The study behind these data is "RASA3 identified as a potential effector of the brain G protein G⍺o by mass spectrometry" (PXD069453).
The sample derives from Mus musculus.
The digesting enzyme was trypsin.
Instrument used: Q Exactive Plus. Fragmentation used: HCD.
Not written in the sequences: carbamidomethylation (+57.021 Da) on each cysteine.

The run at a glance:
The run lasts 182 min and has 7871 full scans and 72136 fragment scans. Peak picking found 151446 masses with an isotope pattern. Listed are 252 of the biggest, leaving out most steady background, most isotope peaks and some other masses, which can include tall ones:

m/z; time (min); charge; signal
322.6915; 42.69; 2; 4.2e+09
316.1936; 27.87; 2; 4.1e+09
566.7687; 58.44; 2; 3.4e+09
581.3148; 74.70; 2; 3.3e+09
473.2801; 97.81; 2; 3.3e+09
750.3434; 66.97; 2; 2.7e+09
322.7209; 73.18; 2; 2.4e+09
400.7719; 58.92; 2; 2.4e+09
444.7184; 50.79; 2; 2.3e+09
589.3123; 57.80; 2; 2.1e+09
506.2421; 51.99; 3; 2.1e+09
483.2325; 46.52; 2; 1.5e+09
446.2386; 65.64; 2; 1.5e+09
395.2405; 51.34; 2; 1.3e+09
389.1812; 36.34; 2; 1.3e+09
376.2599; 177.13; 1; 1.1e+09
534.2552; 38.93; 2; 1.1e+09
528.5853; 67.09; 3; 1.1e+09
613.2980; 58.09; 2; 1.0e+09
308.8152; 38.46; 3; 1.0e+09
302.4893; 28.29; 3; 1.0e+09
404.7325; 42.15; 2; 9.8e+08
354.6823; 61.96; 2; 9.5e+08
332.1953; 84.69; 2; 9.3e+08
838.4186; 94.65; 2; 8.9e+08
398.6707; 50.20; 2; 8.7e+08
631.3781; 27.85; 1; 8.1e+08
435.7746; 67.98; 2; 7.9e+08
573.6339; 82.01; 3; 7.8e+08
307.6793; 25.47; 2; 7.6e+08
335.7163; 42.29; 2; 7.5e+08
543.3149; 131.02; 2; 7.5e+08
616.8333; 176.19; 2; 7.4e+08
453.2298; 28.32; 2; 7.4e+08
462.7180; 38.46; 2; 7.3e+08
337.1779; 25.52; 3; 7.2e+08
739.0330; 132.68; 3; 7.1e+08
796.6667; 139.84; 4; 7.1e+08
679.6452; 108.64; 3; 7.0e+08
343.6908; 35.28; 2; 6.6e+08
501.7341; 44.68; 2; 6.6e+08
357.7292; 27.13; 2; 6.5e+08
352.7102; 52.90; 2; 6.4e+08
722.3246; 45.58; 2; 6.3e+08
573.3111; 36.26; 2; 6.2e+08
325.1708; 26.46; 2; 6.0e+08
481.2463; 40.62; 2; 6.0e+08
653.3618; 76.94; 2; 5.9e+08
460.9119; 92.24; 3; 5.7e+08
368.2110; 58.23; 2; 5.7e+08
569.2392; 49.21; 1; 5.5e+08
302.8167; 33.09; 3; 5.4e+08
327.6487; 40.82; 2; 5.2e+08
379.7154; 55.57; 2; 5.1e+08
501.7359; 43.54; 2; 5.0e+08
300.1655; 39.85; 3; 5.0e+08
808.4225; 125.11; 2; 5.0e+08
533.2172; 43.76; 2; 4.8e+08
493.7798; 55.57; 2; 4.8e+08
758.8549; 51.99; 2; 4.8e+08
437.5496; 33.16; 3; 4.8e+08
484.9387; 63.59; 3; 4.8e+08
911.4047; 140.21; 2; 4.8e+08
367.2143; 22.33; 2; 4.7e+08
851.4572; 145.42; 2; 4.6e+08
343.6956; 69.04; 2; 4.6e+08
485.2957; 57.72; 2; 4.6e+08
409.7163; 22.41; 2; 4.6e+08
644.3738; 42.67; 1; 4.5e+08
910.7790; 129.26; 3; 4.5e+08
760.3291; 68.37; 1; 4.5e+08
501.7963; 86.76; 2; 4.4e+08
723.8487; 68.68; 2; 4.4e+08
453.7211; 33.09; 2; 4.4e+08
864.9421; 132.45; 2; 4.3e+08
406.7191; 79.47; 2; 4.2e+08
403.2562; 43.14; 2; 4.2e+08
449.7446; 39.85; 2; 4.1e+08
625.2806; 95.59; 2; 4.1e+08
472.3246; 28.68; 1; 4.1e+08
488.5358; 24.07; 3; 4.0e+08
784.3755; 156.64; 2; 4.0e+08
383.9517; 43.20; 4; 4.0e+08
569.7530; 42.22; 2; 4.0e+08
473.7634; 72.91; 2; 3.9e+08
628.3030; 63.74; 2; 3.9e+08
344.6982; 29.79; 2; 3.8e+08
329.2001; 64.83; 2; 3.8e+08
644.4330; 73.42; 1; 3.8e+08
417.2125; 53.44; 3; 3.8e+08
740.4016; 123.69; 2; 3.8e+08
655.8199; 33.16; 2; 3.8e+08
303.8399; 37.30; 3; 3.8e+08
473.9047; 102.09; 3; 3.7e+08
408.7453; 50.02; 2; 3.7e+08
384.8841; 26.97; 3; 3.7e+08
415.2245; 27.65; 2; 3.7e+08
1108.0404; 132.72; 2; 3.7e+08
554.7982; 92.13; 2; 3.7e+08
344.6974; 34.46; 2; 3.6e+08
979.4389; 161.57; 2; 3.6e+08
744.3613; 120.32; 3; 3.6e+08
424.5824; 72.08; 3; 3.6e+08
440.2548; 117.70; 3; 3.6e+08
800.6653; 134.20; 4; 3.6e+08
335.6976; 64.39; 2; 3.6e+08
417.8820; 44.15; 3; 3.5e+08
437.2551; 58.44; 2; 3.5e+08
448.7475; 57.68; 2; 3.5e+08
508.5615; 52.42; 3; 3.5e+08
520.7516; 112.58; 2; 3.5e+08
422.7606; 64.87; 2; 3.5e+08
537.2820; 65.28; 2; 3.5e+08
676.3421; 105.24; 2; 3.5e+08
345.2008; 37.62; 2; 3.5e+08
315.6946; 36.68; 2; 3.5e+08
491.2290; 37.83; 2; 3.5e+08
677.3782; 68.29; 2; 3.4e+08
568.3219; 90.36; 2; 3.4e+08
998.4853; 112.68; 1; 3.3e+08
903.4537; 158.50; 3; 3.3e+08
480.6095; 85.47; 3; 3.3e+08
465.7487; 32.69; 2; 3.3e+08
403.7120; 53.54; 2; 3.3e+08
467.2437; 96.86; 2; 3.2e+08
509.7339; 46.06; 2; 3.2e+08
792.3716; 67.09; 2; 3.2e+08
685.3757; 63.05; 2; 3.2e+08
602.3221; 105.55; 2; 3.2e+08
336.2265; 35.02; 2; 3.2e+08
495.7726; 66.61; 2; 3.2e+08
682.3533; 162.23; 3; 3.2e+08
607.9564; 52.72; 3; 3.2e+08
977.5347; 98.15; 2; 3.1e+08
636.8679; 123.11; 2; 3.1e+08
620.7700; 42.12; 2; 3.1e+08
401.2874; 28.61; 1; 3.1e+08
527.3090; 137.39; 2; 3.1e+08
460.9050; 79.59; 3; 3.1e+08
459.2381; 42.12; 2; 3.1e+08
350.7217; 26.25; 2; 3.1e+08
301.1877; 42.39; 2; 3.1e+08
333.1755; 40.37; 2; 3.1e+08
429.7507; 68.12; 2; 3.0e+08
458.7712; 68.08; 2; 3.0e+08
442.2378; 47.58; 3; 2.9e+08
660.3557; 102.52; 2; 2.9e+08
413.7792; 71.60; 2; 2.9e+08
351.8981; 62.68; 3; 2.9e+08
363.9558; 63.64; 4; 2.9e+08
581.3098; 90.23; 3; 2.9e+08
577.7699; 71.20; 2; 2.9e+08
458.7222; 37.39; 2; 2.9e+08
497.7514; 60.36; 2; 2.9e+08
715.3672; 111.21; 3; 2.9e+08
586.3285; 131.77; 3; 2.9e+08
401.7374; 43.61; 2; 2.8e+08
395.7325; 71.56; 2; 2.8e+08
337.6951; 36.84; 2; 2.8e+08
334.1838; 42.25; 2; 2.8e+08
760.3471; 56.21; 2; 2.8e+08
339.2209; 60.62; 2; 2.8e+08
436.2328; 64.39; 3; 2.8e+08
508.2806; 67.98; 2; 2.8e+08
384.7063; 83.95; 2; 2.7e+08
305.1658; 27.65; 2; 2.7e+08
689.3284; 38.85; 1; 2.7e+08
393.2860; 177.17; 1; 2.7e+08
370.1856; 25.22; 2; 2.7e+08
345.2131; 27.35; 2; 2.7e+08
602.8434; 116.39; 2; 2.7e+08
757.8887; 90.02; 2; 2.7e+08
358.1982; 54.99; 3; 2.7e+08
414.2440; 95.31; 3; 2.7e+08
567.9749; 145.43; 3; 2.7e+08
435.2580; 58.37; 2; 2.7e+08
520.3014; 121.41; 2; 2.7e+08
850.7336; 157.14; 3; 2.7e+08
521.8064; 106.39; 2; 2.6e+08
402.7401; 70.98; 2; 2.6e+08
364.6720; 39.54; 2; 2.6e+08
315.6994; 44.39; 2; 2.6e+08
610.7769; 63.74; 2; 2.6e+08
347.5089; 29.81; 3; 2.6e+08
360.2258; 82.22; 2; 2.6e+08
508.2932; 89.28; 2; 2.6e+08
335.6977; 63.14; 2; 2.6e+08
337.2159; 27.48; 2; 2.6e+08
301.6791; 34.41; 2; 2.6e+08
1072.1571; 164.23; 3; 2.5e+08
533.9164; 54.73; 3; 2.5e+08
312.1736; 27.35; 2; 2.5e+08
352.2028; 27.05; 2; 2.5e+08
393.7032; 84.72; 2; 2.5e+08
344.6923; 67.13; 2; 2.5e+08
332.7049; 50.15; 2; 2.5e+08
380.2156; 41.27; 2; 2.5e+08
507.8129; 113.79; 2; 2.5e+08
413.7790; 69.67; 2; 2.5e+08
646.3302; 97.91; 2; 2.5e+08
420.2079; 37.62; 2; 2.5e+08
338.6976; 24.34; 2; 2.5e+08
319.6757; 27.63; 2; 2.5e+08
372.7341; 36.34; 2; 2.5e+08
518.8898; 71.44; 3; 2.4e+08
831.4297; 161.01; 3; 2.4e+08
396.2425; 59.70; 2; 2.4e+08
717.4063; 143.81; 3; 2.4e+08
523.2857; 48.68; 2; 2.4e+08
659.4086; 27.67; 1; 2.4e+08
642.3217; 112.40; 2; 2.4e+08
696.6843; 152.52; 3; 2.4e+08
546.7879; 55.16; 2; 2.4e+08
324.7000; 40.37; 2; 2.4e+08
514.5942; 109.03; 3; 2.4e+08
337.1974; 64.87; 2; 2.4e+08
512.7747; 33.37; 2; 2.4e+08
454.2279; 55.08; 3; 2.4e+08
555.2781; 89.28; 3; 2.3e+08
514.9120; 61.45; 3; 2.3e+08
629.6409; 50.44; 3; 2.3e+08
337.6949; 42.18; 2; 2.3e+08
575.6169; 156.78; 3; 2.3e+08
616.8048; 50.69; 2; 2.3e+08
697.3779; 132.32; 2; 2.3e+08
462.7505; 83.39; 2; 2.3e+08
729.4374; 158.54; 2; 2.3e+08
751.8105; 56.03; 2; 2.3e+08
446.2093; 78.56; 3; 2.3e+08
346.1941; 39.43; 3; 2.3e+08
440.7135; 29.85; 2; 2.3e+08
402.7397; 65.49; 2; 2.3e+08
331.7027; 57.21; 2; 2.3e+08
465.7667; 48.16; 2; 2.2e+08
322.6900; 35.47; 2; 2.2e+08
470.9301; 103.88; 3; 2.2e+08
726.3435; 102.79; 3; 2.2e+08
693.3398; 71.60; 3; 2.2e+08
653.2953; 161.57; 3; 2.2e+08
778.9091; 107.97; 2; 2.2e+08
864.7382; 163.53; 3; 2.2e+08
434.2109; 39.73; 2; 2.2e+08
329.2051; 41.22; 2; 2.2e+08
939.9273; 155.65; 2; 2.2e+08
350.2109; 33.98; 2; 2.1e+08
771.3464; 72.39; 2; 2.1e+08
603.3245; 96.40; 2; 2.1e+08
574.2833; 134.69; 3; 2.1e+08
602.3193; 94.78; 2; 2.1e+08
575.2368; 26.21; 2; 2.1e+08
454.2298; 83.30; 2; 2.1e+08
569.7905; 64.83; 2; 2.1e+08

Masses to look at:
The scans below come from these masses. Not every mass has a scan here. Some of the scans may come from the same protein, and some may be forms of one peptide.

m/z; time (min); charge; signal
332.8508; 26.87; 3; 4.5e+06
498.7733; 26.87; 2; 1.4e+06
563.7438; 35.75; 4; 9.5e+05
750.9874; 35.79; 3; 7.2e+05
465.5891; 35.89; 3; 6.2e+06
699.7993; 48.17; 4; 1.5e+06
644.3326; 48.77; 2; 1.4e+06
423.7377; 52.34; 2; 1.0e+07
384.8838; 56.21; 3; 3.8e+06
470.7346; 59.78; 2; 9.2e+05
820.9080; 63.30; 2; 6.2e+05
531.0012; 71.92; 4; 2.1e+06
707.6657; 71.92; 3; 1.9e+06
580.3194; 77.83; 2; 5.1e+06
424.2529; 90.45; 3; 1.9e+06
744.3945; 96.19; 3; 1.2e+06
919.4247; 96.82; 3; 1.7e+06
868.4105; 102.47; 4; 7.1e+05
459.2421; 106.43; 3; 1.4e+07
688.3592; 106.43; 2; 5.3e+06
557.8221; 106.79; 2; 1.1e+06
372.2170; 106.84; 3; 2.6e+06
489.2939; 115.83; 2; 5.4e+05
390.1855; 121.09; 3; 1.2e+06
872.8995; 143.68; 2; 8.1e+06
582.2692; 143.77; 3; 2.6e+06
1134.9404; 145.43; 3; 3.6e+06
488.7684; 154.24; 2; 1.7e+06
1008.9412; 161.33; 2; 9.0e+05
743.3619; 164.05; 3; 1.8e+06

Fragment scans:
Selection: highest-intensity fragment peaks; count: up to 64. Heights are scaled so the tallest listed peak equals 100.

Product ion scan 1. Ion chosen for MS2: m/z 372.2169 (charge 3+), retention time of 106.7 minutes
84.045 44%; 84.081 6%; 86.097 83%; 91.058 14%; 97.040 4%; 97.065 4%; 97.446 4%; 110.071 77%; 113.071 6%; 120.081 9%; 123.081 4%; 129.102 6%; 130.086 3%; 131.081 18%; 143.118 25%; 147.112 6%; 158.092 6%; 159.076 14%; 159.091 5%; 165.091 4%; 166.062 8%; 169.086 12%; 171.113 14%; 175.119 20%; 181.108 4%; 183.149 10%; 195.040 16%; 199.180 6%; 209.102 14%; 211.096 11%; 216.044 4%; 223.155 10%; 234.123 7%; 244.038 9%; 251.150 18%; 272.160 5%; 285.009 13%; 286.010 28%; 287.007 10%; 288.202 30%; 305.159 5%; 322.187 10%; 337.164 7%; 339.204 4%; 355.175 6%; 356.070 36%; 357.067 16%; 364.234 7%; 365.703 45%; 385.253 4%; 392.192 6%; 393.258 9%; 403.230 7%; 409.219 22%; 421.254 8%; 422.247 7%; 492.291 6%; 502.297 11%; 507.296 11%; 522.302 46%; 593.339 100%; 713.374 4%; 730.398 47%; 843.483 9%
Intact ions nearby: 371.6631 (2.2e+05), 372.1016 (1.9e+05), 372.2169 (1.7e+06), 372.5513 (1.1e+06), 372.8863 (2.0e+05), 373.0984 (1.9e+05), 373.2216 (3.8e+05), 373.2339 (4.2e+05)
Peak annotations: 86.10 is Imm-L/I | 110.07 is Imm-H | 120.08 is Imm-F | 131.08 is a2 | 143.12 is int(GL-CO) | 158.09 is y1-NH3 | 159.08 is b2 | 171.11 is int(GL) | 175.12 is y1 | 181.11 is int(HA-CO) | 209.10 is int(HA) | 223.16 is int(LH-CO) | 251.15 is int(LH) | 272.16 is b3 | 305.16 is y2-NH3 | 322.19 is y2 | 364.23 is int(LLH) | 365.70 is y6^2+ | 392.19 is y3-NH3 | 409.22 is y3 | 421.25 is int(GLLH) | 422.25 is y7^2+ | 507.30 is y9^2+ | 522.30 is b5 | 593.34 is b6 | 713.37 is y6-NH3 | 730.40 is y6 | 843.48 is y7
Peptide call: TGLLHALSFR
Certainty: almost certain

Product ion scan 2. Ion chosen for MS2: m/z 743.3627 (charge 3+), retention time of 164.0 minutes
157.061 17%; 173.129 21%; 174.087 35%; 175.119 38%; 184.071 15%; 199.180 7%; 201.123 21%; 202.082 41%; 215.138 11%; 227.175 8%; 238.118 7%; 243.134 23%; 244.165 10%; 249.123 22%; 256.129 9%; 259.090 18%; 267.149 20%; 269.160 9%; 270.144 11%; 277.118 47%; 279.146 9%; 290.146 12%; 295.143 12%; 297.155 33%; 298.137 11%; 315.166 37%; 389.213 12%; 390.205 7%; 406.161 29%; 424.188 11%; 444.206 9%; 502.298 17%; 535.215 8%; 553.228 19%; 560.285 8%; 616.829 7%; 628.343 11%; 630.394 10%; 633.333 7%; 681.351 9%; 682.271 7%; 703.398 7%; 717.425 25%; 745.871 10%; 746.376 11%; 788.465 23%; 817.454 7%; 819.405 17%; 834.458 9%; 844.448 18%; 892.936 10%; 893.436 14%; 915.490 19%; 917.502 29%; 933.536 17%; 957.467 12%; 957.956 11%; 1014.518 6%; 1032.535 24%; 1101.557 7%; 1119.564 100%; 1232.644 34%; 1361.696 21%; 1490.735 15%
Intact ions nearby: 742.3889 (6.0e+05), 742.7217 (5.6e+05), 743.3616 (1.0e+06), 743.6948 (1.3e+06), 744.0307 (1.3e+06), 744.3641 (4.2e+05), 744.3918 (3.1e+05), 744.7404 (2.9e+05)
Peak annotations: 173.13 is int(SI-CO) | 174.09 is a2 | 175.12 is y1 | 184.07 is b2-H2O | 201.12 is int(SI) | 202.08 is b2 | 215.14 is int(IE-CO) | 243.13 is int(IE) | 249.12 is int(EF-CO) | 267.15 is int(FF-CO) | 277.12 is int(EF) | 290.15 is y2 | 295.14 is int(FF) | 297.16 is b3-H2O | 298.14 is b3-NH3 | 315.17 is b3 | 389.21 is y3 | 390.21 is int(IEF) | 406.16 is int(FEE) | 424.19 is int(EFF) | 444.21 is b4 | 502.30 is y4 | 553.23 is int(EFFE) | 560.29 is y10^2+ | 616.83 is y11^2+ | 630.39 is y5 | 681.35 is y12^2+ | 717.43 is y6 | 745.87 is y13^2+ | 746.38 is y13^2+ isotope | 788.47 is y7 | 819.41 is y14^2+ | 892.94 is y15^2+ | 893.44 is y15^2+ isotope | 917.50 is y8 | 957.47 is y16^2+ | 1014.52 is y9-H2O | 1032.54 is y9 | 1101.56 is y10-H2O | 1119.56 is y10 | 1232.64 is y11 | 1361.70 is y12 | 1490.74 is y13
Peptide call: NSIEFFEEISDEASKLVDR
Certainty: almost certain

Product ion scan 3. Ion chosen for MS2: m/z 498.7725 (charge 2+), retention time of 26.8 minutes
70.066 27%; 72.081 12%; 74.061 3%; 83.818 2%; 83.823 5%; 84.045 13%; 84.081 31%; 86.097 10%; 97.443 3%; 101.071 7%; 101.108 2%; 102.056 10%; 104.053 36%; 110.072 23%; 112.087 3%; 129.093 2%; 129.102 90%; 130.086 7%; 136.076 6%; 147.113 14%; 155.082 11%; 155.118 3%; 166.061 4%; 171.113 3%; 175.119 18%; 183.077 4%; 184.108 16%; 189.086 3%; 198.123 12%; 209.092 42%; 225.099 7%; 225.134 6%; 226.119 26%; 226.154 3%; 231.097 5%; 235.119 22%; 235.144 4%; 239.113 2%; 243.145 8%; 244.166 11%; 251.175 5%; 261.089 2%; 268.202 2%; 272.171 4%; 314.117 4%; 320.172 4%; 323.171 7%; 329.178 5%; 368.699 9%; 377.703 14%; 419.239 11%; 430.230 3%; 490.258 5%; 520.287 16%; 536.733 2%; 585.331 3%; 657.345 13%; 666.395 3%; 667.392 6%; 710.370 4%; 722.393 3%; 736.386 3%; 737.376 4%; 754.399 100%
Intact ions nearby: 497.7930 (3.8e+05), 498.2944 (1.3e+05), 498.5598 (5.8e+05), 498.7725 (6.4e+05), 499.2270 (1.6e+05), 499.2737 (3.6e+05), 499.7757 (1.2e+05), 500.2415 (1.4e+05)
Peak annotations: 70.07 is Imm-P | 74.06 is Imm-T | 84.08 is Imm-K-NH3 | 101.11 is Imm-K | 110.07 is Imm-H | 112.09 is Imm-R-NH3 | 175.12 is y1 | 225.13 is b2-H2O | 226.12 is b2-NH3 | 243.15 is b2 | 320.17 is y5-H2O^2+ | 323.17 is b3-NH3 | 329.18 is y5^2+ | 368.70 is y6-H2O^2+ | 377.70 is y6^2+ | 419.24 is y3 | 490.26 is p-NH3^2+ | 520.29 is y4 | 657.35 is y5 | 736.39 is y6-H2O | 737.38 is y6-NH3 | 754.40 is y6
Peptide call: NKPHTPFR
Certainty: almost certain

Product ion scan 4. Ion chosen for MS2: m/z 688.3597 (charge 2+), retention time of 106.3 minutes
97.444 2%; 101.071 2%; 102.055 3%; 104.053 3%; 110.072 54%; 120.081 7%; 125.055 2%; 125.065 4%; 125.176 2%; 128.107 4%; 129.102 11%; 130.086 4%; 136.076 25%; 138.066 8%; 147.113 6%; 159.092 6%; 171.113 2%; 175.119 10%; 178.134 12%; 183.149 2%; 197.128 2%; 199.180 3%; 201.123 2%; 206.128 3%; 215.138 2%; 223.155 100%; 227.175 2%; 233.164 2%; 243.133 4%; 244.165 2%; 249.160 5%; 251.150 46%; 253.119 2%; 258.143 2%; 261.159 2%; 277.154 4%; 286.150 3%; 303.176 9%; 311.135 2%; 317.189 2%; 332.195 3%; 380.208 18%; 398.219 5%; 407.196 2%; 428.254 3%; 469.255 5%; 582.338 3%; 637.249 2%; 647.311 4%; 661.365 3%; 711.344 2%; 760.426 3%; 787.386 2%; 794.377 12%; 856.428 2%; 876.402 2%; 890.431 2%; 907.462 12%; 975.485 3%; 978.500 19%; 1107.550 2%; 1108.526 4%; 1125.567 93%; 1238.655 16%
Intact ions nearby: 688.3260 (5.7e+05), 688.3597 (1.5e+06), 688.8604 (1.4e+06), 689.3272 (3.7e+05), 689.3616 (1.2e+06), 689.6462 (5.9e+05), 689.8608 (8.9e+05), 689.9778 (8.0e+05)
Peak annotations: 101.07 is Imm-Q | 102.06 is Imm-E | 110.07 is Imm-H | 120.08 is Imm-F | 175.12 is y1 | 223.16 is a2 | 233.16 is int(IF-CO) | 251.15 is b2 | 261.16 is int(IF) | 286.15 is y2-NH3 | 303.18 is y2 | 332.20 is int(IFA) | 380.21 is b3-H2O | 398.22 is b3 | 469.26 is b4 | 582.34 is b5 | 647.31 is y5 | 794.38 is y6 | 890.43 is y7-NH3 | 907.46 is y7 | 978.50 is y8 | 1107.55 is y9-H2O | 1125.57 is y9 | 1238.66 is y10
Peptide call: HIFALFNTEQR
Certainty: almost certain

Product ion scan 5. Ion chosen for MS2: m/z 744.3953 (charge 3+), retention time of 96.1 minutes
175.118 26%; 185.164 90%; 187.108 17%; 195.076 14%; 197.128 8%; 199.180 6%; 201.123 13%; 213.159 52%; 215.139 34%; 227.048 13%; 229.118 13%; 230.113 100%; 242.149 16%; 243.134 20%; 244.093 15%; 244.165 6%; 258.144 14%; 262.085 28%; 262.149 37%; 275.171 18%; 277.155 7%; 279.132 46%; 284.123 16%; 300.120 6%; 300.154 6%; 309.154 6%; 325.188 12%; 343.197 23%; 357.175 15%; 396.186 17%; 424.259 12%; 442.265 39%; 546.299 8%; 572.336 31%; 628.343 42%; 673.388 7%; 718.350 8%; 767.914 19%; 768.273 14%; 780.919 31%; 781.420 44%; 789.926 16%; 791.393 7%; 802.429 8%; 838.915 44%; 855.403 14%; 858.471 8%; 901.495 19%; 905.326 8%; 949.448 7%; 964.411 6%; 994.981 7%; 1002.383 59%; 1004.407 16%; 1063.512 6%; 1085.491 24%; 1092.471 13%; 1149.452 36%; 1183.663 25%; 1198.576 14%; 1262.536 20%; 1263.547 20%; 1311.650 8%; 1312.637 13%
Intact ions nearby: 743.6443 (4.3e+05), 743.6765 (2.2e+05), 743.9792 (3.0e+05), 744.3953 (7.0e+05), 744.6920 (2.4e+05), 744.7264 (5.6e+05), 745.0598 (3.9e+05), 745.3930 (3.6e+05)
Peak annotations: none
Peptide call: unknown

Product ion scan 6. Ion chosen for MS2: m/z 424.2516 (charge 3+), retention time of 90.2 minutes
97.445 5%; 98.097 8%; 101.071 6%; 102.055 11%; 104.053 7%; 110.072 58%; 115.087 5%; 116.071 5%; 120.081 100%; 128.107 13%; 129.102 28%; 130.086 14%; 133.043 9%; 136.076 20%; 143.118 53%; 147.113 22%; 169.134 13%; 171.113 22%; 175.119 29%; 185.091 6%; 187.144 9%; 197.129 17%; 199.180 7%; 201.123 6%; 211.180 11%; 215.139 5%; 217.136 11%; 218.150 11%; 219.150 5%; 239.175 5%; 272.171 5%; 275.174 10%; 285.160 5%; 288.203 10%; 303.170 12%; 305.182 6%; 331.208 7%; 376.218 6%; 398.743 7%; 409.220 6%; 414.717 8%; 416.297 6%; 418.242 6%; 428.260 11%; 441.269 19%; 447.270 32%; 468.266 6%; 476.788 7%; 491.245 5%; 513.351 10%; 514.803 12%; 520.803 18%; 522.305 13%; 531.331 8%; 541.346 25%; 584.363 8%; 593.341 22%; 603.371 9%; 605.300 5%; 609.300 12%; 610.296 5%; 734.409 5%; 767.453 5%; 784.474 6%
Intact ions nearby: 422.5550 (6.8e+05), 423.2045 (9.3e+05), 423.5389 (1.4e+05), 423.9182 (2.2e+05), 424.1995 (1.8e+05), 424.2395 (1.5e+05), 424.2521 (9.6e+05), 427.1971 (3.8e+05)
Compared with scan 1, the neutral mass is about 156.10 Da heavier. The peaks in common include that scan's y1 and y3. Moved by the same mass: that scan's b3 to 428.26 (b4 here).
Peak annotations: 110.07 is Imm-H | 120.08 is Imm-F | 175.12 is y1 | 409.22 is y3 | 428.26 is b4 | 513.35 is a5 | 522.31 is y4 | 541.35 is b5 | 593.34 is y5
Peptide call: RTGLLHALSFR
Certainty: almost certain

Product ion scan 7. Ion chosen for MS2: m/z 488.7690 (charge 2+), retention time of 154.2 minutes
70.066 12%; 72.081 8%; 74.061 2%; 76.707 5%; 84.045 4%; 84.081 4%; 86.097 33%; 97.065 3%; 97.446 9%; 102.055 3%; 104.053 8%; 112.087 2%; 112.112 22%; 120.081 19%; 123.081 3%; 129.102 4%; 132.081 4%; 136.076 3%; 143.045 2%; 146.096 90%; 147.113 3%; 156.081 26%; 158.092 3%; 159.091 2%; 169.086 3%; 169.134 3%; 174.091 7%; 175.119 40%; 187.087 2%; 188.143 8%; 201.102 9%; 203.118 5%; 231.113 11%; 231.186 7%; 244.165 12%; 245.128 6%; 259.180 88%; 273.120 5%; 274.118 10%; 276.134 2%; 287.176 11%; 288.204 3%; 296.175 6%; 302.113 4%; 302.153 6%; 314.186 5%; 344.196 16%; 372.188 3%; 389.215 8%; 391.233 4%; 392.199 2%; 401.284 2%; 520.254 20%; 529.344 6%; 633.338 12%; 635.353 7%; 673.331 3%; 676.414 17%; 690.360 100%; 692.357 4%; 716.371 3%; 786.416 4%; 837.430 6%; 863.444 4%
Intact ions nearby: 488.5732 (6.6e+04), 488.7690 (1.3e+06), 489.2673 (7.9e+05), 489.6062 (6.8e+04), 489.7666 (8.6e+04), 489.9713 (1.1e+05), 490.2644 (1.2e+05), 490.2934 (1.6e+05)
Peak annotations: 72.08 is Imm-V | 86.10 is Imm-L/I | 104.05 is Imm-M | 112.09 is Imm-R-NH3 | 112.11 is a1 | 120.08 is Imm-F | 158.09 is y1-NH3 | 175.12 is y1 | 259.18 is a2 | 273.12 is y2-NH3 | 287.18 is b2 | 302.15 is int(GLM) | 344.20 is b3 | 372.19 is y3-NH3 | 389.22 is y3 | 520.25 is y4 | 633.34 is y5 | 673.33 is y6-NH3 | 690.36 is y6 | 837.43 is y7
Peptide call: [+26.0157]-IFGLMVDR
Certainty: highly likely

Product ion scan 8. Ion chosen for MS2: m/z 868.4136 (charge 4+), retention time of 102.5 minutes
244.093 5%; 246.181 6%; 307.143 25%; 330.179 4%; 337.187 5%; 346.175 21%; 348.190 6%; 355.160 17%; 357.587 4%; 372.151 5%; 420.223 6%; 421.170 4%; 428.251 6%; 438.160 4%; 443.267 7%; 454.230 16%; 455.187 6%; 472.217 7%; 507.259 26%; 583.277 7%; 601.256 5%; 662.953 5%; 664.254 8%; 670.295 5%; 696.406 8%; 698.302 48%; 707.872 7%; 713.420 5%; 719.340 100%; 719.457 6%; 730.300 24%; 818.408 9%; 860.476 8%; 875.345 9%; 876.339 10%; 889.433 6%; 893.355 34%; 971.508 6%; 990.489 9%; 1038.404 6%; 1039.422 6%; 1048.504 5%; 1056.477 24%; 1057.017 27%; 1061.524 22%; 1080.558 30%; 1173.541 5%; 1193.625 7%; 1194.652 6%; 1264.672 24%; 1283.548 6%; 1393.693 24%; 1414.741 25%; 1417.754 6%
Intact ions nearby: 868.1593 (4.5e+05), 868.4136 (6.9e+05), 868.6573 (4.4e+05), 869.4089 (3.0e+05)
Peak annotations: 244.09 is int(QD) | 307.14 is y2 | 355.16 is int(PGAE) | 372.15 is int(QDQ) | 420.22 is y3 | 421.17 is int(QEY) | 454.23 is int(PGAEV) | 455.19 is b4-H2O | 507.26 is y4 | 601.26 is b5 | 707.87 is y13^2+ | 719.34 is y6 | 730.30 is b6 | 818.41 is y7 | 875.35 is b7-H2O | 876.34 is b7-NH3 | 889.43 is y8 | 893.36 is b7 | 990.49 is y9 | 1038.40 is b8-H2O | 1061.52 is y10 | 1414.74 is y13
Peptide call: TQDQQEYYVTTPGAEVEDPQKATAVPDSLCK at M+2
Certainty: highly likely

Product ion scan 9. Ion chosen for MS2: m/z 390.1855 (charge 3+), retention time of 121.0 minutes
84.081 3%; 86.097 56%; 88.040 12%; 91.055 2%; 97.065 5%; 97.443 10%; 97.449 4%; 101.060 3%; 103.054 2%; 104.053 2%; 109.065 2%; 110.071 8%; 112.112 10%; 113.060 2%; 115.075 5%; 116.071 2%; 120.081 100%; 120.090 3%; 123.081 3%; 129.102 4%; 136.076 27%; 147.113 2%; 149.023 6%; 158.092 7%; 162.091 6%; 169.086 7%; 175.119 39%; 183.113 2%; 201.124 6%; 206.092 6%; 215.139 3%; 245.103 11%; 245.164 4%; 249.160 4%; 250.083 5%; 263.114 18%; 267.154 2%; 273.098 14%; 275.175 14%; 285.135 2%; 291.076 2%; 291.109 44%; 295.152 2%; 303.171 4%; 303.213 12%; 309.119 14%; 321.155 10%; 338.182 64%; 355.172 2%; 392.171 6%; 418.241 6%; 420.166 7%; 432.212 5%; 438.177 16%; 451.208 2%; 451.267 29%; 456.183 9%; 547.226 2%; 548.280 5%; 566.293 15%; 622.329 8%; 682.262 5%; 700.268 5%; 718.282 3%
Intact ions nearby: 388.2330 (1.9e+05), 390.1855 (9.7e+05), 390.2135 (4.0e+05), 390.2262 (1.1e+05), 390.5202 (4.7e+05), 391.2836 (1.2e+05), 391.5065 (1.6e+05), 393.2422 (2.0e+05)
Peak annotations: 86.10 is Imm-L/I | 88.04 is Imm-D | 110.07 is Imm-H | 120.08 is Imm-F | 136.08 is Imm-Y | 158.09 is y1-NH3 | 175.12 is y1 | 285.14 is int(HF) | 291.11 is b2-H2O | 309.12 is b2 | 321.16 is y2-NH3 | 338.18 is y2 | 438.18 is b3-H2O | 451.27 is y3 | 456.18 is b3 | 547.23 is int(HFFD) | 548.28 is y4-H2O | 566.29 is y4 | 700.27 is b5-H2O | 718.28 is b5
Peptide call: [+42.0106]-EHFFDLYR
Certainty: more likely than not

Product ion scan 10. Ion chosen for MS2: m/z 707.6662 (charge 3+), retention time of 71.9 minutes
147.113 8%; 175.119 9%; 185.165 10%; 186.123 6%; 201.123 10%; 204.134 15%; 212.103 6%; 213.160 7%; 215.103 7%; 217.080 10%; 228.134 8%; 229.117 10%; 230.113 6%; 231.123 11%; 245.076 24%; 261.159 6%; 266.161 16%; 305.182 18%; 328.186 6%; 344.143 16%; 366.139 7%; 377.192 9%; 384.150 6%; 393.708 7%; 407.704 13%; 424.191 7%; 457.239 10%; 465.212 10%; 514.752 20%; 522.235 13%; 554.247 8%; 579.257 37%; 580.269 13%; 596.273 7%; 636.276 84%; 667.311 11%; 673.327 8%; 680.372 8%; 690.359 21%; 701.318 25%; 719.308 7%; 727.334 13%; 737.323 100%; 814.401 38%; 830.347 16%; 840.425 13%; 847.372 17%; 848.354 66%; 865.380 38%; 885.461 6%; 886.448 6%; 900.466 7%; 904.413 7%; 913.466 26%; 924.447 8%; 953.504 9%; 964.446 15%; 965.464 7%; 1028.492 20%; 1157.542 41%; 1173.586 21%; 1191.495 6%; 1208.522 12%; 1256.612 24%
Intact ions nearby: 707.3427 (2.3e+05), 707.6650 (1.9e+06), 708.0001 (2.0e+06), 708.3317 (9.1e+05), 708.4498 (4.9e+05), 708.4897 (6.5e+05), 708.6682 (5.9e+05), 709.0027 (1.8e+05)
Peak annotations: 147.11 is y1 | 185.17 is int(LV-CO) | 186.12 is y2-H2O | 201.12 is int(EV-CO) | 204.13 is y2 | 212.10 is int(QT-H2O) | 213.16 is int(LV) | 215.10 is int(VD) | 217.08 is int(DE-CO) | 228.13 is int(VQ) | 229.12 is int(EV) | 230.11 is int(QT) | 245.08 is int(DE) | 261.16 is int(FL) | 266.16 is b2 | 305.18 is y3 | 328.19 is int(LVD) | 344.14 is int(VDE) | 407.70 is b7^2+ | 424.19 is y9-H2O^2+ | 457.24 is b8^2+ | 465.21 is y4 | 514.75 is b9^2+ | 522.24 is y5 | 554.25 is b5 | 579.26 is y6 | 636.28 is y7 | 673.33 is a6 | 701.32 is b6 | 719.31 is y8-H2O | 737.32 is y8 | 814.40 is b7 | 847.37 is y9-H2O | 848.35 is y9-NH3 | 865.38 is y9 | 913.47 is b8 | 964.45 is y10 | 1028.49 is b9 | 1157.54 is b10 | 1191.50 is y12-NH3 | 1208.52 is y12 | 1256.61 is b11
Peptide call: KHGCAFLVDEVQTGGGCTGK
Certainty: almost certain

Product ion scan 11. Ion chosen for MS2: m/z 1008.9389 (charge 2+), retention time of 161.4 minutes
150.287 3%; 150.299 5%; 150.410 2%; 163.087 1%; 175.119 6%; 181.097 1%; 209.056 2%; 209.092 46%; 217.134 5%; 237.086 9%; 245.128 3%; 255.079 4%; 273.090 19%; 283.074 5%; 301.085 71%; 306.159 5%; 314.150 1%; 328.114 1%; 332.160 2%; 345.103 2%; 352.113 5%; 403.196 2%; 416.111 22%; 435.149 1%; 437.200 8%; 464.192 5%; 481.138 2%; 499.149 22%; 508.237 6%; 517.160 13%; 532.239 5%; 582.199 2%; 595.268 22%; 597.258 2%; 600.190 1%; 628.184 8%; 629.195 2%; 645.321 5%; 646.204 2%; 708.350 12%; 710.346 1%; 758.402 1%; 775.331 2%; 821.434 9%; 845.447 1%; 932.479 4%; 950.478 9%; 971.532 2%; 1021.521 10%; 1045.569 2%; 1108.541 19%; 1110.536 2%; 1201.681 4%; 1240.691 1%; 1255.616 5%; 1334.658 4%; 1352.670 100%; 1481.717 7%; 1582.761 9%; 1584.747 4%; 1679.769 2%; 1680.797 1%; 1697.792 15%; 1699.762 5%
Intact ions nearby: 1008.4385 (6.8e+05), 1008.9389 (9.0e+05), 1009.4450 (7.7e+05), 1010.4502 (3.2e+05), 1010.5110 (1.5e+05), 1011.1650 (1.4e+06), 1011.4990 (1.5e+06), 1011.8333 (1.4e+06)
Peak annotations: none
Peptide call: none found

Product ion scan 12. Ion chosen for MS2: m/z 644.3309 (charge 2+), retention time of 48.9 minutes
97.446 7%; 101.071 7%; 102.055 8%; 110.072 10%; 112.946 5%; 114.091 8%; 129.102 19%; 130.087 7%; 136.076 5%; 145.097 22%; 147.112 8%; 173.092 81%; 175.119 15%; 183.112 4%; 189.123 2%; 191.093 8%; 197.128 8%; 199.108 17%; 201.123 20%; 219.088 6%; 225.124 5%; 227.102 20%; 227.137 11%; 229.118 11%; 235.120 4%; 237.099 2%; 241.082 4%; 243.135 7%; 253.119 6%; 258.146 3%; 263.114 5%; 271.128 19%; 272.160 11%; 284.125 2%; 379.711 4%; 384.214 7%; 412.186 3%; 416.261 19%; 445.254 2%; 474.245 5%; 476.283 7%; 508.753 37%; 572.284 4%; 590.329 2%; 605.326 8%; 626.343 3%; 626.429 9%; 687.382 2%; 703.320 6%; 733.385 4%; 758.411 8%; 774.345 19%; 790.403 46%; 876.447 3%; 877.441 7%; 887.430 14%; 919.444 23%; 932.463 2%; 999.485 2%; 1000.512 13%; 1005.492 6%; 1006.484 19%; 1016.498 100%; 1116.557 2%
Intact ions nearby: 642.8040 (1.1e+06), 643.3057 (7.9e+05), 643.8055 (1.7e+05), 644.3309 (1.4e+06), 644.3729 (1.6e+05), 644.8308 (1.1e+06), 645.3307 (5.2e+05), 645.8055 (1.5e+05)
Peak annotations: 101.07 is Imm-Q | 102.06 is Imm-E | 145.10 is a2 | 173.09 is b2 | 175.12 is y1 | 183.11 is int(LS-H2O) | 197.13 is int(VP) | 199.11 is int(PQ[+0.9840]-CO) | 201.12 is int(LS) | 227.10 is int(PQ[+0.9840]) | 272.16 is b3 | 284.13 is int(PQ[+0.9840]G) | 476.28 is y4 | 508.75 is y9^2+ | 605.33 is y5 | 733.39 is y6 | 790.40 is y7 | 919.44 is y8 | 1016.50 is y9
Peptide call: TAVPQ[+0.9840]GQETLSR
Certainty: almost certain

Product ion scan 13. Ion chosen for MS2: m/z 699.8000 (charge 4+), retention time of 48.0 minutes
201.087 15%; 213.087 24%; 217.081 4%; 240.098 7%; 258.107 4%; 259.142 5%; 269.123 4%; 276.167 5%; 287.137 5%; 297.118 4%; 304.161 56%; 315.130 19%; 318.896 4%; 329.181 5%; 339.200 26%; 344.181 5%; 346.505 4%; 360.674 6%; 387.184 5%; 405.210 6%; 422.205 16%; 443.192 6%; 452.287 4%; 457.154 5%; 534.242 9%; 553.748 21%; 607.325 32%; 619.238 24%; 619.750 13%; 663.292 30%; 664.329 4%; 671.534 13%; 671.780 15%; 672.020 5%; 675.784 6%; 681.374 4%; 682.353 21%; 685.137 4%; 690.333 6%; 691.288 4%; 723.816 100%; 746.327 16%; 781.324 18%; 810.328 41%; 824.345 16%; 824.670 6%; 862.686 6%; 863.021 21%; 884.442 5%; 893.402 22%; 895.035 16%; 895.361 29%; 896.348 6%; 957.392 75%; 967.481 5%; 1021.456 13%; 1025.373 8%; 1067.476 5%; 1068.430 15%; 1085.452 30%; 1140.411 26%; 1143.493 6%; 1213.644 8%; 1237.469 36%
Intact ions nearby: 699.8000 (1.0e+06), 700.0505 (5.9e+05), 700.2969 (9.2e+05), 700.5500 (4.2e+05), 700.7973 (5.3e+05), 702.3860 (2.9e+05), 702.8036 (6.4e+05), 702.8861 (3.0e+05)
Peak annotations: 287.14 is y2-NH3 | 304.16 is y2 | 360.67 is y5^2+ | 457.15 is int(PDEN[+0.9840]) | 553.75 is b10^2+ | 675.78 is b12^2+ | 723.82 is y11^2+ | 781.32 is y12^2+ | 824.35 is y20^3+ | 862.69 is y21^3+ | 895.04 is y22^3+ | 1085.45 is y17^2+
Peptide call: IPDEN[+0.9840]GHDRAEDPQDEQERMEER
Certainty: more likely than not

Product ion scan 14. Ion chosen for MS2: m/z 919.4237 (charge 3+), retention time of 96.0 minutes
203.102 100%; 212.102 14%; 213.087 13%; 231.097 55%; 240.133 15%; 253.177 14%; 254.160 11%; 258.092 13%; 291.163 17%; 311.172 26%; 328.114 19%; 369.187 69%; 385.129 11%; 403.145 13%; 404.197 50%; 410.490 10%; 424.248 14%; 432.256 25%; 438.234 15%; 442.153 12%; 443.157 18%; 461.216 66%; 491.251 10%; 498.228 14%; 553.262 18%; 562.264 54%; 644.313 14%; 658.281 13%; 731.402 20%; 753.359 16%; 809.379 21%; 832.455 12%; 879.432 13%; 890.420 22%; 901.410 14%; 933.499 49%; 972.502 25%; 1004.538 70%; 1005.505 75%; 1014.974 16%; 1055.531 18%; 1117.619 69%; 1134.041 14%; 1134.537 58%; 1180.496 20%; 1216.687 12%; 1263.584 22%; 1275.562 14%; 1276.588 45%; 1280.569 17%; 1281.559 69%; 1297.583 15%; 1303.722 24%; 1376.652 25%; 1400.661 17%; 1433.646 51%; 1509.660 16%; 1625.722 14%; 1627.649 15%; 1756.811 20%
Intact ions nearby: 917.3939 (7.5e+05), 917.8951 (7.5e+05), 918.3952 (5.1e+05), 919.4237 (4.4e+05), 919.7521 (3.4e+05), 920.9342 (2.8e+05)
Peak annotations: 203.10 is a2 | 213.09 is b2-H2O | 231.10 is b2 | 240.13 is int(PAA) | 291.16 is y3 | 311.17 is int(PAAA) | 385.13 is b4-H2O | 403.15 is b4 | 438.23 is y4 | 553.26 is y5 | 809.38 is y7 | 1005.51 is y9 | 1134.04 is y21^2+ | 1134.54 is y10 | 1263.58 is y11 | 1400.66 is y12 | 1756.81 is y15
Peptide call: TEGDSPAAALSPQMHQ[+0.9840]EPVQQDFSGK
Certainty: highly likely
Not ruled out: TEGDSPAAALSPQ[+0.9840]MHQEPVQQDFSGK, less likely

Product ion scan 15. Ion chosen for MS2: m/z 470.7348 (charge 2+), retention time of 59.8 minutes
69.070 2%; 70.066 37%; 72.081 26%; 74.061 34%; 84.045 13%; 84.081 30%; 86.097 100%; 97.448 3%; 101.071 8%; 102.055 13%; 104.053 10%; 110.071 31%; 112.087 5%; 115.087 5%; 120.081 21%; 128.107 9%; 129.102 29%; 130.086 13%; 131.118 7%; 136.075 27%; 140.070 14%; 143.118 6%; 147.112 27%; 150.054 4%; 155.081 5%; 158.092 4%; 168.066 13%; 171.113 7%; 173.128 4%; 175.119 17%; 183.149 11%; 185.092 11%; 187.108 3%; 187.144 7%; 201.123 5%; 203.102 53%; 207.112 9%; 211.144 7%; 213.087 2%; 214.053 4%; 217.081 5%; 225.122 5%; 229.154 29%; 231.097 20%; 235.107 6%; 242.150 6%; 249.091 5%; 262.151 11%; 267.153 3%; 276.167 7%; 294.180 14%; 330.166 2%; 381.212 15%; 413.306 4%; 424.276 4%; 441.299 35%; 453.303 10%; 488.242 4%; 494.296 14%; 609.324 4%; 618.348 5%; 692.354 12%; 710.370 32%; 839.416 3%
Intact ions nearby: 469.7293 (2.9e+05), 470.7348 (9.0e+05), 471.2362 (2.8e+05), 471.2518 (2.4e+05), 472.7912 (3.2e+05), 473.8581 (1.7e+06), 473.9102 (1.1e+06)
Peak annotations: 74.06 is a1 | 84.05 is Imm-E-H2O | 84.08 is Imm-K-NH3 | 86.10 is Imm-L/I | 102.06 is Imm-E | 120.08 is Imm-F | 129.10 is y1-H2O | 130.09 is y1-NH3 | 147.11 is y1 | 173.13 is int(LS-CO) | 201.12 is int(LS) | 203.10 is a2 | 207.11 is int(SF-CO) | 213.09 is b2-H2O | 217.08 is int(TD) | 231.10 is b2 | 235.11 is int(SF) | 294.18 is y2 | 330.17 is int(TDL) | 381.21 is y3 | 494.30 is y4 | 609.32 is y5 | 692.35 is y6-H2O | 710.37 is y6 | 839.42 is y7
Peptide call: TETDLSFK
Certainty: almost certain

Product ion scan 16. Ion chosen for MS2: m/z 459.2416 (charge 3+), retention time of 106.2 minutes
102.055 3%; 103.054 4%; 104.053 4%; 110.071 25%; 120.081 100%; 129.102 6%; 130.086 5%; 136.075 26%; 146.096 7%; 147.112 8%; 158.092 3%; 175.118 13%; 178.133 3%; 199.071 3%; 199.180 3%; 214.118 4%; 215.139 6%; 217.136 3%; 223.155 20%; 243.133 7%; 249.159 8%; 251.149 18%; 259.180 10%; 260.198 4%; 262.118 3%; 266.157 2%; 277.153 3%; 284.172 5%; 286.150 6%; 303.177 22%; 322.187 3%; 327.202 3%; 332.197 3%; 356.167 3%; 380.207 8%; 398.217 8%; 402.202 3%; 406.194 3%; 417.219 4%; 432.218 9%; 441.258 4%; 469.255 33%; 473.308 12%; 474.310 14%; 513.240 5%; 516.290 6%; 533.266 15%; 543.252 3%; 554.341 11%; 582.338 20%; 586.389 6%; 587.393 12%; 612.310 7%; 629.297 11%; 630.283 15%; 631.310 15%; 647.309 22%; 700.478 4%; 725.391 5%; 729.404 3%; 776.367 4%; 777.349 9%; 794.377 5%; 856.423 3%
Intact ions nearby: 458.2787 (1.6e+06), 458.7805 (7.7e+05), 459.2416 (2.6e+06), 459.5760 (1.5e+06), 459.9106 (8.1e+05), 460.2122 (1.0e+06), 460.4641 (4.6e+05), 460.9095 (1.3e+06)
Same neutral mass as scan 4, at another charge and at about the same time. The peaks in common include scan 4's b2, b3, b4, b5, y1, y2, y5 and y6.
Peak annotations: 102.06 is Imm-E | 110.07 is Imm-H | 120.08 is Imm-F | 158.09 is y1-NH3 | 175.12 is y1 | 223.16 is a2 | 251.15 is b2 | 262.12 is int(FN) | 286.15 is y2-NH3 | 303.18 is y2 | 332.20 is int(IFA) | 380.21 is b3-H2O | 398.22 is b3 | 432.22 is y3 | 441.26 is a4 | 469.26 is b4 | 533.27 is y4 | 554.34 is a5 | 582.34 is b5 | 629.30 is y5-H2O | 630.28 is y5-NH3 | 647.31 is y5 | 729.40 is b6 | 776.37 is y6-H2O | 777.35 is y6-NH3 | 794.38 is y6
Peptide call: HIFALFNTEQR
Certainty: almost certain

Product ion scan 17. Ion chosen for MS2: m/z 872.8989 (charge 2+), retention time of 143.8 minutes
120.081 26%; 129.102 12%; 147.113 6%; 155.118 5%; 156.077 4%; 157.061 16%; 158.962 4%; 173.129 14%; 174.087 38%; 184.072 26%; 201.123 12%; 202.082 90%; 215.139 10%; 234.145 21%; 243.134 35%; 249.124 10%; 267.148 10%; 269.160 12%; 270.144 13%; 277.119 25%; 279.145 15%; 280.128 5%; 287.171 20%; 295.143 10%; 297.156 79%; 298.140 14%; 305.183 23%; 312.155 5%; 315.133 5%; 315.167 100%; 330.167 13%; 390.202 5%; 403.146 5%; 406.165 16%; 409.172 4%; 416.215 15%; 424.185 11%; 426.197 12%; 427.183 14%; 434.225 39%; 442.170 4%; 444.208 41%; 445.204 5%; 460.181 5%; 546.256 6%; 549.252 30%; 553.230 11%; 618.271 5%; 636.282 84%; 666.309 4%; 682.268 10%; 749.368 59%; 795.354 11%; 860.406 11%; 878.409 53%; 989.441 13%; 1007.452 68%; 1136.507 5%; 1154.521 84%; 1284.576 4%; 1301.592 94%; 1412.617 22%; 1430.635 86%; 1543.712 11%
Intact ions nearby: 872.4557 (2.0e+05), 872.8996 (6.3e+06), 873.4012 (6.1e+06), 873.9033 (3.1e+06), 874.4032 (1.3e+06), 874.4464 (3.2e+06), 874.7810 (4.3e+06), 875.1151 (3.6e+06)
Relative to scan 2, this peptide measures about 483.28 Da lighter. The peaks in common include that scan's b2, b3 and b4. Shifted by that mass: that scan's y5 to 147.11 (y1 here), y6 to 234.15 (y2 here), y7 to 305.18 (y3 here), y8 to 434.23 (y4 here), y9 to 549.25 (y5 here).
Peak annotations: 120.08 is Imm-F | 129.10 is y1-H2O | 147.11 is y1 | 173.13 is int(SI-CO) | 174.09 is a2 | 184.07 is b2-H2O | 201.12 is int(SI) | 202.08 is b2 | 215.14 is int(IE-CO) | 234.15 is y2 | 243.13 is int(IE) | 249.12 is int(EF-CO) | 267.15 is int(FF-CO) | 277.12 is int(EF) | 287.17 is a3 | 295.14 is int(FF) | 297.16 is b3-H2O | 298.14 is b3-NH3 | 305.18 is y3 | 312.16 is int(SIE-H2O) | 315.17 is b3 | 330.17 is int(SIE) | 390.20 is int(IEF) | 403.15 is int(SDEA) | 416.22 is y4-H2O | 424.19 is int(EFF) | 426.20 is b4-H2O | 427.18 is b4-NH3 | 434.23 is y4 | 444.21 is b4 | 549.25 is y5 | 553.23 is int(EFFE) | 618.27 is y6-H2O | 636.28 is y6 | 749.37 is y7 | 860.41 is y8-H2O | 878.41 is y8 | 989.44 is y9-H2O | 1007.45 is y9 | 1136.51 is y10-H2O | 1154.52 is y10 | 1301.59 is y11 | 1412.62 is y12-H2O | 1430.64 is y12 | 1543.71 is y13
Peptide call: NSIEFFEEISDEASK
Certainty: almost certain

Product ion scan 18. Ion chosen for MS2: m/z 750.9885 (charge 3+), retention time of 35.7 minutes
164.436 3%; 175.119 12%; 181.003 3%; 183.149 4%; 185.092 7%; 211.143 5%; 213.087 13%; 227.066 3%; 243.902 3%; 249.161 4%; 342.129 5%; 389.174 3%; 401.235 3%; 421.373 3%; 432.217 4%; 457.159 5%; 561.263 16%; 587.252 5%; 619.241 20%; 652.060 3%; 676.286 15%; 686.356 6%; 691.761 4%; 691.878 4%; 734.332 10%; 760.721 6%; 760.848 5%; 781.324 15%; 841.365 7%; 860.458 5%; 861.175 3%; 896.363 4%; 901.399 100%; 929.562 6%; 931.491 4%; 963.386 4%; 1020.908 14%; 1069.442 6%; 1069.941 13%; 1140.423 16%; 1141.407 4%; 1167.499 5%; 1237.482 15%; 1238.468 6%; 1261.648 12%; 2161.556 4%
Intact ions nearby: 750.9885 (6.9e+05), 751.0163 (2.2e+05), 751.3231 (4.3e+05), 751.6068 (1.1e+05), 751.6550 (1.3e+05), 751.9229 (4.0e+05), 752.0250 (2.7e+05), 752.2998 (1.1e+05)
Peak annotations: 175.12 is y1 | 183.15 is a2 | 185.09 is int(PD-CO) | 211.14 is b2 | 213.09 is int(PD) | 342.13 is int(PDE) | 432.22 is y3 | 457.16 is int(PDEN[+0.9840]) | 561.26 is y4 | 676.29 is y5 | 841.37 is y14^2+ | 901.40 is y7 | 963.39 is y16^2+ | 1020.91 is y17^2+ | 1069.44 is y18^2+ | 1069.94 is y18^2+ isotope
Peptide call: IPDEN[+0.9840]GHDRAEDPQDEQER
Certainty: highly likely

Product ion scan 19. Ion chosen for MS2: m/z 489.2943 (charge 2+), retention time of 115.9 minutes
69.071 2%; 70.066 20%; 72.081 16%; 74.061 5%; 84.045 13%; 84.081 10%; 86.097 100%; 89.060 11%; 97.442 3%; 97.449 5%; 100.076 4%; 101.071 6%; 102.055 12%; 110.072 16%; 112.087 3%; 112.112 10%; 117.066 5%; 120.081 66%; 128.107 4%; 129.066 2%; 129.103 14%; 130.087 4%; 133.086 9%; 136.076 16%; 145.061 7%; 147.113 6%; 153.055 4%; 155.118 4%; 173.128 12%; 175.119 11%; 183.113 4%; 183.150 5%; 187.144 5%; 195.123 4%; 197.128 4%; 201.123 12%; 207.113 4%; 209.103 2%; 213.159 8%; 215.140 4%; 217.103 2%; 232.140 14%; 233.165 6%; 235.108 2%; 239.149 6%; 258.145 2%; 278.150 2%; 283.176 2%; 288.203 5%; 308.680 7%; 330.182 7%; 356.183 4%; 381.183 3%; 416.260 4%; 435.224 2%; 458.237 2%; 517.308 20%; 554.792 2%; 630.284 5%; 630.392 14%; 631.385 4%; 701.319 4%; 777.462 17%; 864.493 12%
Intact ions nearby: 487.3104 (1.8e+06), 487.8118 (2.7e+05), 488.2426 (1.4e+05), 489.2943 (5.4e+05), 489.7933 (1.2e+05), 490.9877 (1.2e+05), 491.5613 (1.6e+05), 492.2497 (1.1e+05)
Peak annotations: 74.06 is Imm-T | 84.05 is Imm-Q-NH3 | 86.10 is Imm-L/I | 101.07 is Imm-Q | 112.09 is Imm-R-NH3 | 120.08 is Imm-F | 173.13 is a2 | 175.12 is y1 | 183.11 is b2-H2O | 187.14 is int(LT-CO) | 197.13 is int(LT-H2O) | 201.12 is b2 | 207.11 is int(SF-CO) | 215.14 is int(LT) | 235.11 is int(SF) | 288.20 is y2 | 330.18 is b3-H2O | 416.26 is y3 | 517.31 is y4 | 630.39 is y5 | 777.46 is y6 | 864.49 is y7
Peptide call: LSFLTQLR
Certainty: almost certain

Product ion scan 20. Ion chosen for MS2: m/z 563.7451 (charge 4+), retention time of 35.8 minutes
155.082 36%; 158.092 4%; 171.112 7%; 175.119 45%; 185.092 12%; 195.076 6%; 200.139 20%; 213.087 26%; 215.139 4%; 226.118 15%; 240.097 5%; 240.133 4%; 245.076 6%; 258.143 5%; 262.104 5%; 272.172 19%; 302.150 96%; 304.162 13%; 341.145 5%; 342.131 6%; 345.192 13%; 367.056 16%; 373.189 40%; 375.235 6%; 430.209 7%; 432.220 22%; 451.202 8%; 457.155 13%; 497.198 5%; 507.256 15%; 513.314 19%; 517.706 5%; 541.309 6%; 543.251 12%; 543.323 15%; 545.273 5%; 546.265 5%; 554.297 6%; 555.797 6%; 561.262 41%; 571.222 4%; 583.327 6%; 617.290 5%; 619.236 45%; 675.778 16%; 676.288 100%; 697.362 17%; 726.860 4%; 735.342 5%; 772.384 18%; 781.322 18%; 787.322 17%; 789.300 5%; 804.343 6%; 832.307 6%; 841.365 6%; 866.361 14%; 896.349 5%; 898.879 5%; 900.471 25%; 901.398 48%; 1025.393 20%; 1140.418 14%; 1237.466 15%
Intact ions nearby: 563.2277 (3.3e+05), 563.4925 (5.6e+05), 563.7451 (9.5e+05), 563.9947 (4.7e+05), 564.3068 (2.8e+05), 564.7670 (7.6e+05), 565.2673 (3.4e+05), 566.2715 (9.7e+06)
Peak annotations: 158.09 is y1-NH3 | 175.12 is y1 | 304.16 is y2 | 341.15 is int(DPQ) | 342.13 is int(PDE) | 432.22 is y3 | 451.20 is y7^2+ | 457.16 is int(PDEN[+0.9840]) | 543.25 is y4-H2O | 561.26 is y4 | 675.78 is b12^2+ | 676.29 is y5 | 787.32 is y6-NH3 | 804.34 is y6 | 841.37 is y14^2+ | 898.88 is y15^2+ | 901.40 is y7
Peptide call: IPDEN[+0.9840]GHDRAEDPQDEQER at M+1
Certainty: highly likely

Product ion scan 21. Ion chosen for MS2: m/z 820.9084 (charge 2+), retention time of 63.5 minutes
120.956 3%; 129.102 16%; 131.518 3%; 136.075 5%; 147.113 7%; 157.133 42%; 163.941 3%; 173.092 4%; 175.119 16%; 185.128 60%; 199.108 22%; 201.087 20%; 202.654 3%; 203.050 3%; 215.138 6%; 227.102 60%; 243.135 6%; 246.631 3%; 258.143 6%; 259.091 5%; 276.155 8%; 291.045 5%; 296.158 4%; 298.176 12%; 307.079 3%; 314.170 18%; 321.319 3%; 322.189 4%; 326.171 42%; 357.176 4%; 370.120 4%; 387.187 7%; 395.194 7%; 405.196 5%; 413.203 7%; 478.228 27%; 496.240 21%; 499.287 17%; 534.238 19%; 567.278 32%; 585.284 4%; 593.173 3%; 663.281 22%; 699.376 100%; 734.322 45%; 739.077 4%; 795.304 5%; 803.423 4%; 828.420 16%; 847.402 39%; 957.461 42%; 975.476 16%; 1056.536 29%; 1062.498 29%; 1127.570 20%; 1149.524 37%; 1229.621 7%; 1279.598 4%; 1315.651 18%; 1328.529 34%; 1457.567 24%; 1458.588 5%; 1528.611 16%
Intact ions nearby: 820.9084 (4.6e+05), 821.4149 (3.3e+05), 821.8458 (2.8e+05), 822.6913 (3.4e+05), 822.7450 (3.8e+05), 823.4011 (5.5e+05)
Peak annotations: 173.09 is int(TA) | 175.12 is y1 | 199.11 is a2 | 227.10 is b2 | 258.14 is int(AVS) | 259.09 is int(EE) | 296.16 is int(PPT) | 298.18 is a3 | 326.17 is b3 | 395.19 is b4-H2O | 413.20 is b4 | 496.24 is b5-H2O | 567.28 is b6-H2O | 585.28 is b6 | 699.38 is y6 | 828.42 is y7 | 957.46 is y8 | 1056.54 is y9 | 1127.57 is y10 | 1315.65 is y12
Peptide call: [+26.0157]-EAVSTAVEEPPTTQR
Certainty: highly likely

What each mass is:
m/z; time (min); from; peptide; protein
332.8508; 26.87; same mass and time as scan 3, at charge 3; NKPHTPFR; Kif2a
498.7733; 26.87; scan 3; NKPHTPFR; Kif2a
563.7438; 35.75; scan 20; IPDEN[+0.9840]GHDRAEDPQDEQER at M+1; Ank2
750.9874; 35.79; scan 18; IPDEN[+0.9840]GHDRAEDPQDEQER; Ank2
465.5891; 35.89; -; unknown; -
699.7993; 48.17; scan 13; IPDEN[+0.9840]GHDRAEDPQDEQERMEER (uncertain); Ank2, if the peptide is right
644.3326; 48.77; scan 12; TAVPQ[+0.9840]GQETLSR; Ank2
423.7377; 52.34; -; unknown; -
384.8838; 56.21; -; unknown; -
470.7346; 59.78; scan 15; TETDLSFK; Src
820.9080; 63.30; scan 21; [+26.0157]-EAVSTAVEEPPTTQR; Ank2
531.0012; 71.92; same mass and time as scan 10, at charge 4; KHGCAFLVDEVQTGGGCTGK; Abat
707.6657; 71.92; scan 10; KHGCAFLVDEVQTGGGCTGK; Abat
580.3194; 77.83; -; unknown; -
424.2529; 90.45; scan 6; RTGLLHALSFR; Arhgap23
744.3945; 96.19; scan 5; unknown; -
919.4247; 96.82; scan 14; TEGDSPAAALSPQMHQ[+0.9840]EPVQQDFSGK (site uncertain); Ank2
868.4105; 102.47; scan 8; TQDQQEYYVTTPGAEVEDPQKATAVPDSLCK at M+2; Ank2
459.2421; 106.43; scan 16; HIFALFNTEQR; Dnm1
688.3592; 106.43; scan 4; HIFALFNTEQR; Dnm1
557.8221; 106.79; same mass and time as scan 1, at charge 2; TGLLHALSFR; Arhgap23
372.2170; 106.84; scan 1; TGLLHALSFR; Arhgap23
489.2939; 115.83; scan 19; LSFLTQLR; Wdfy3
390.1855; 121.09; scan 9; [+42.0106]-EHFFDLYR (uncertain); Ank2, if the peptide is right
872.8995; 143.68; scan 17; NSIEFFEEISDEASK; Ank2
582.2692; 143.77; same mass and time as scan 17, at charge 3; NSIEFFEEISDEASK; Ank2
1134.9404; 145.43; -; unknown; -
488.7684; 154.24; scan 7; [+26.0157]-IFGLMVDR; Ank2
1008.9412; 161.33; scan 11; unknown; -
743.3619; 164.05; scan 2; NSIEFFEEISDEASKLVDR; Ank2

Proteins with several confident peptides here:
- Scans 1 and 6: 2 peptides of Rho GTPase-activating protein 23 (Arhgap23, Q69ZH9). These scans cover residues 427-437 of its 1483 residues.
- Scans 2, 7, 8, 12, 14, 17, 18, 20 and 21: 8 peptides of Ankyrin-2 (Ank2, Q8C8R3). These scans cover residues 3023-3030, 3173-3187, 3324-3335, 3426-3444, 3503-3521 and 3682-3738 of its 3898 residues. Scans 9 and 13 may belong here too.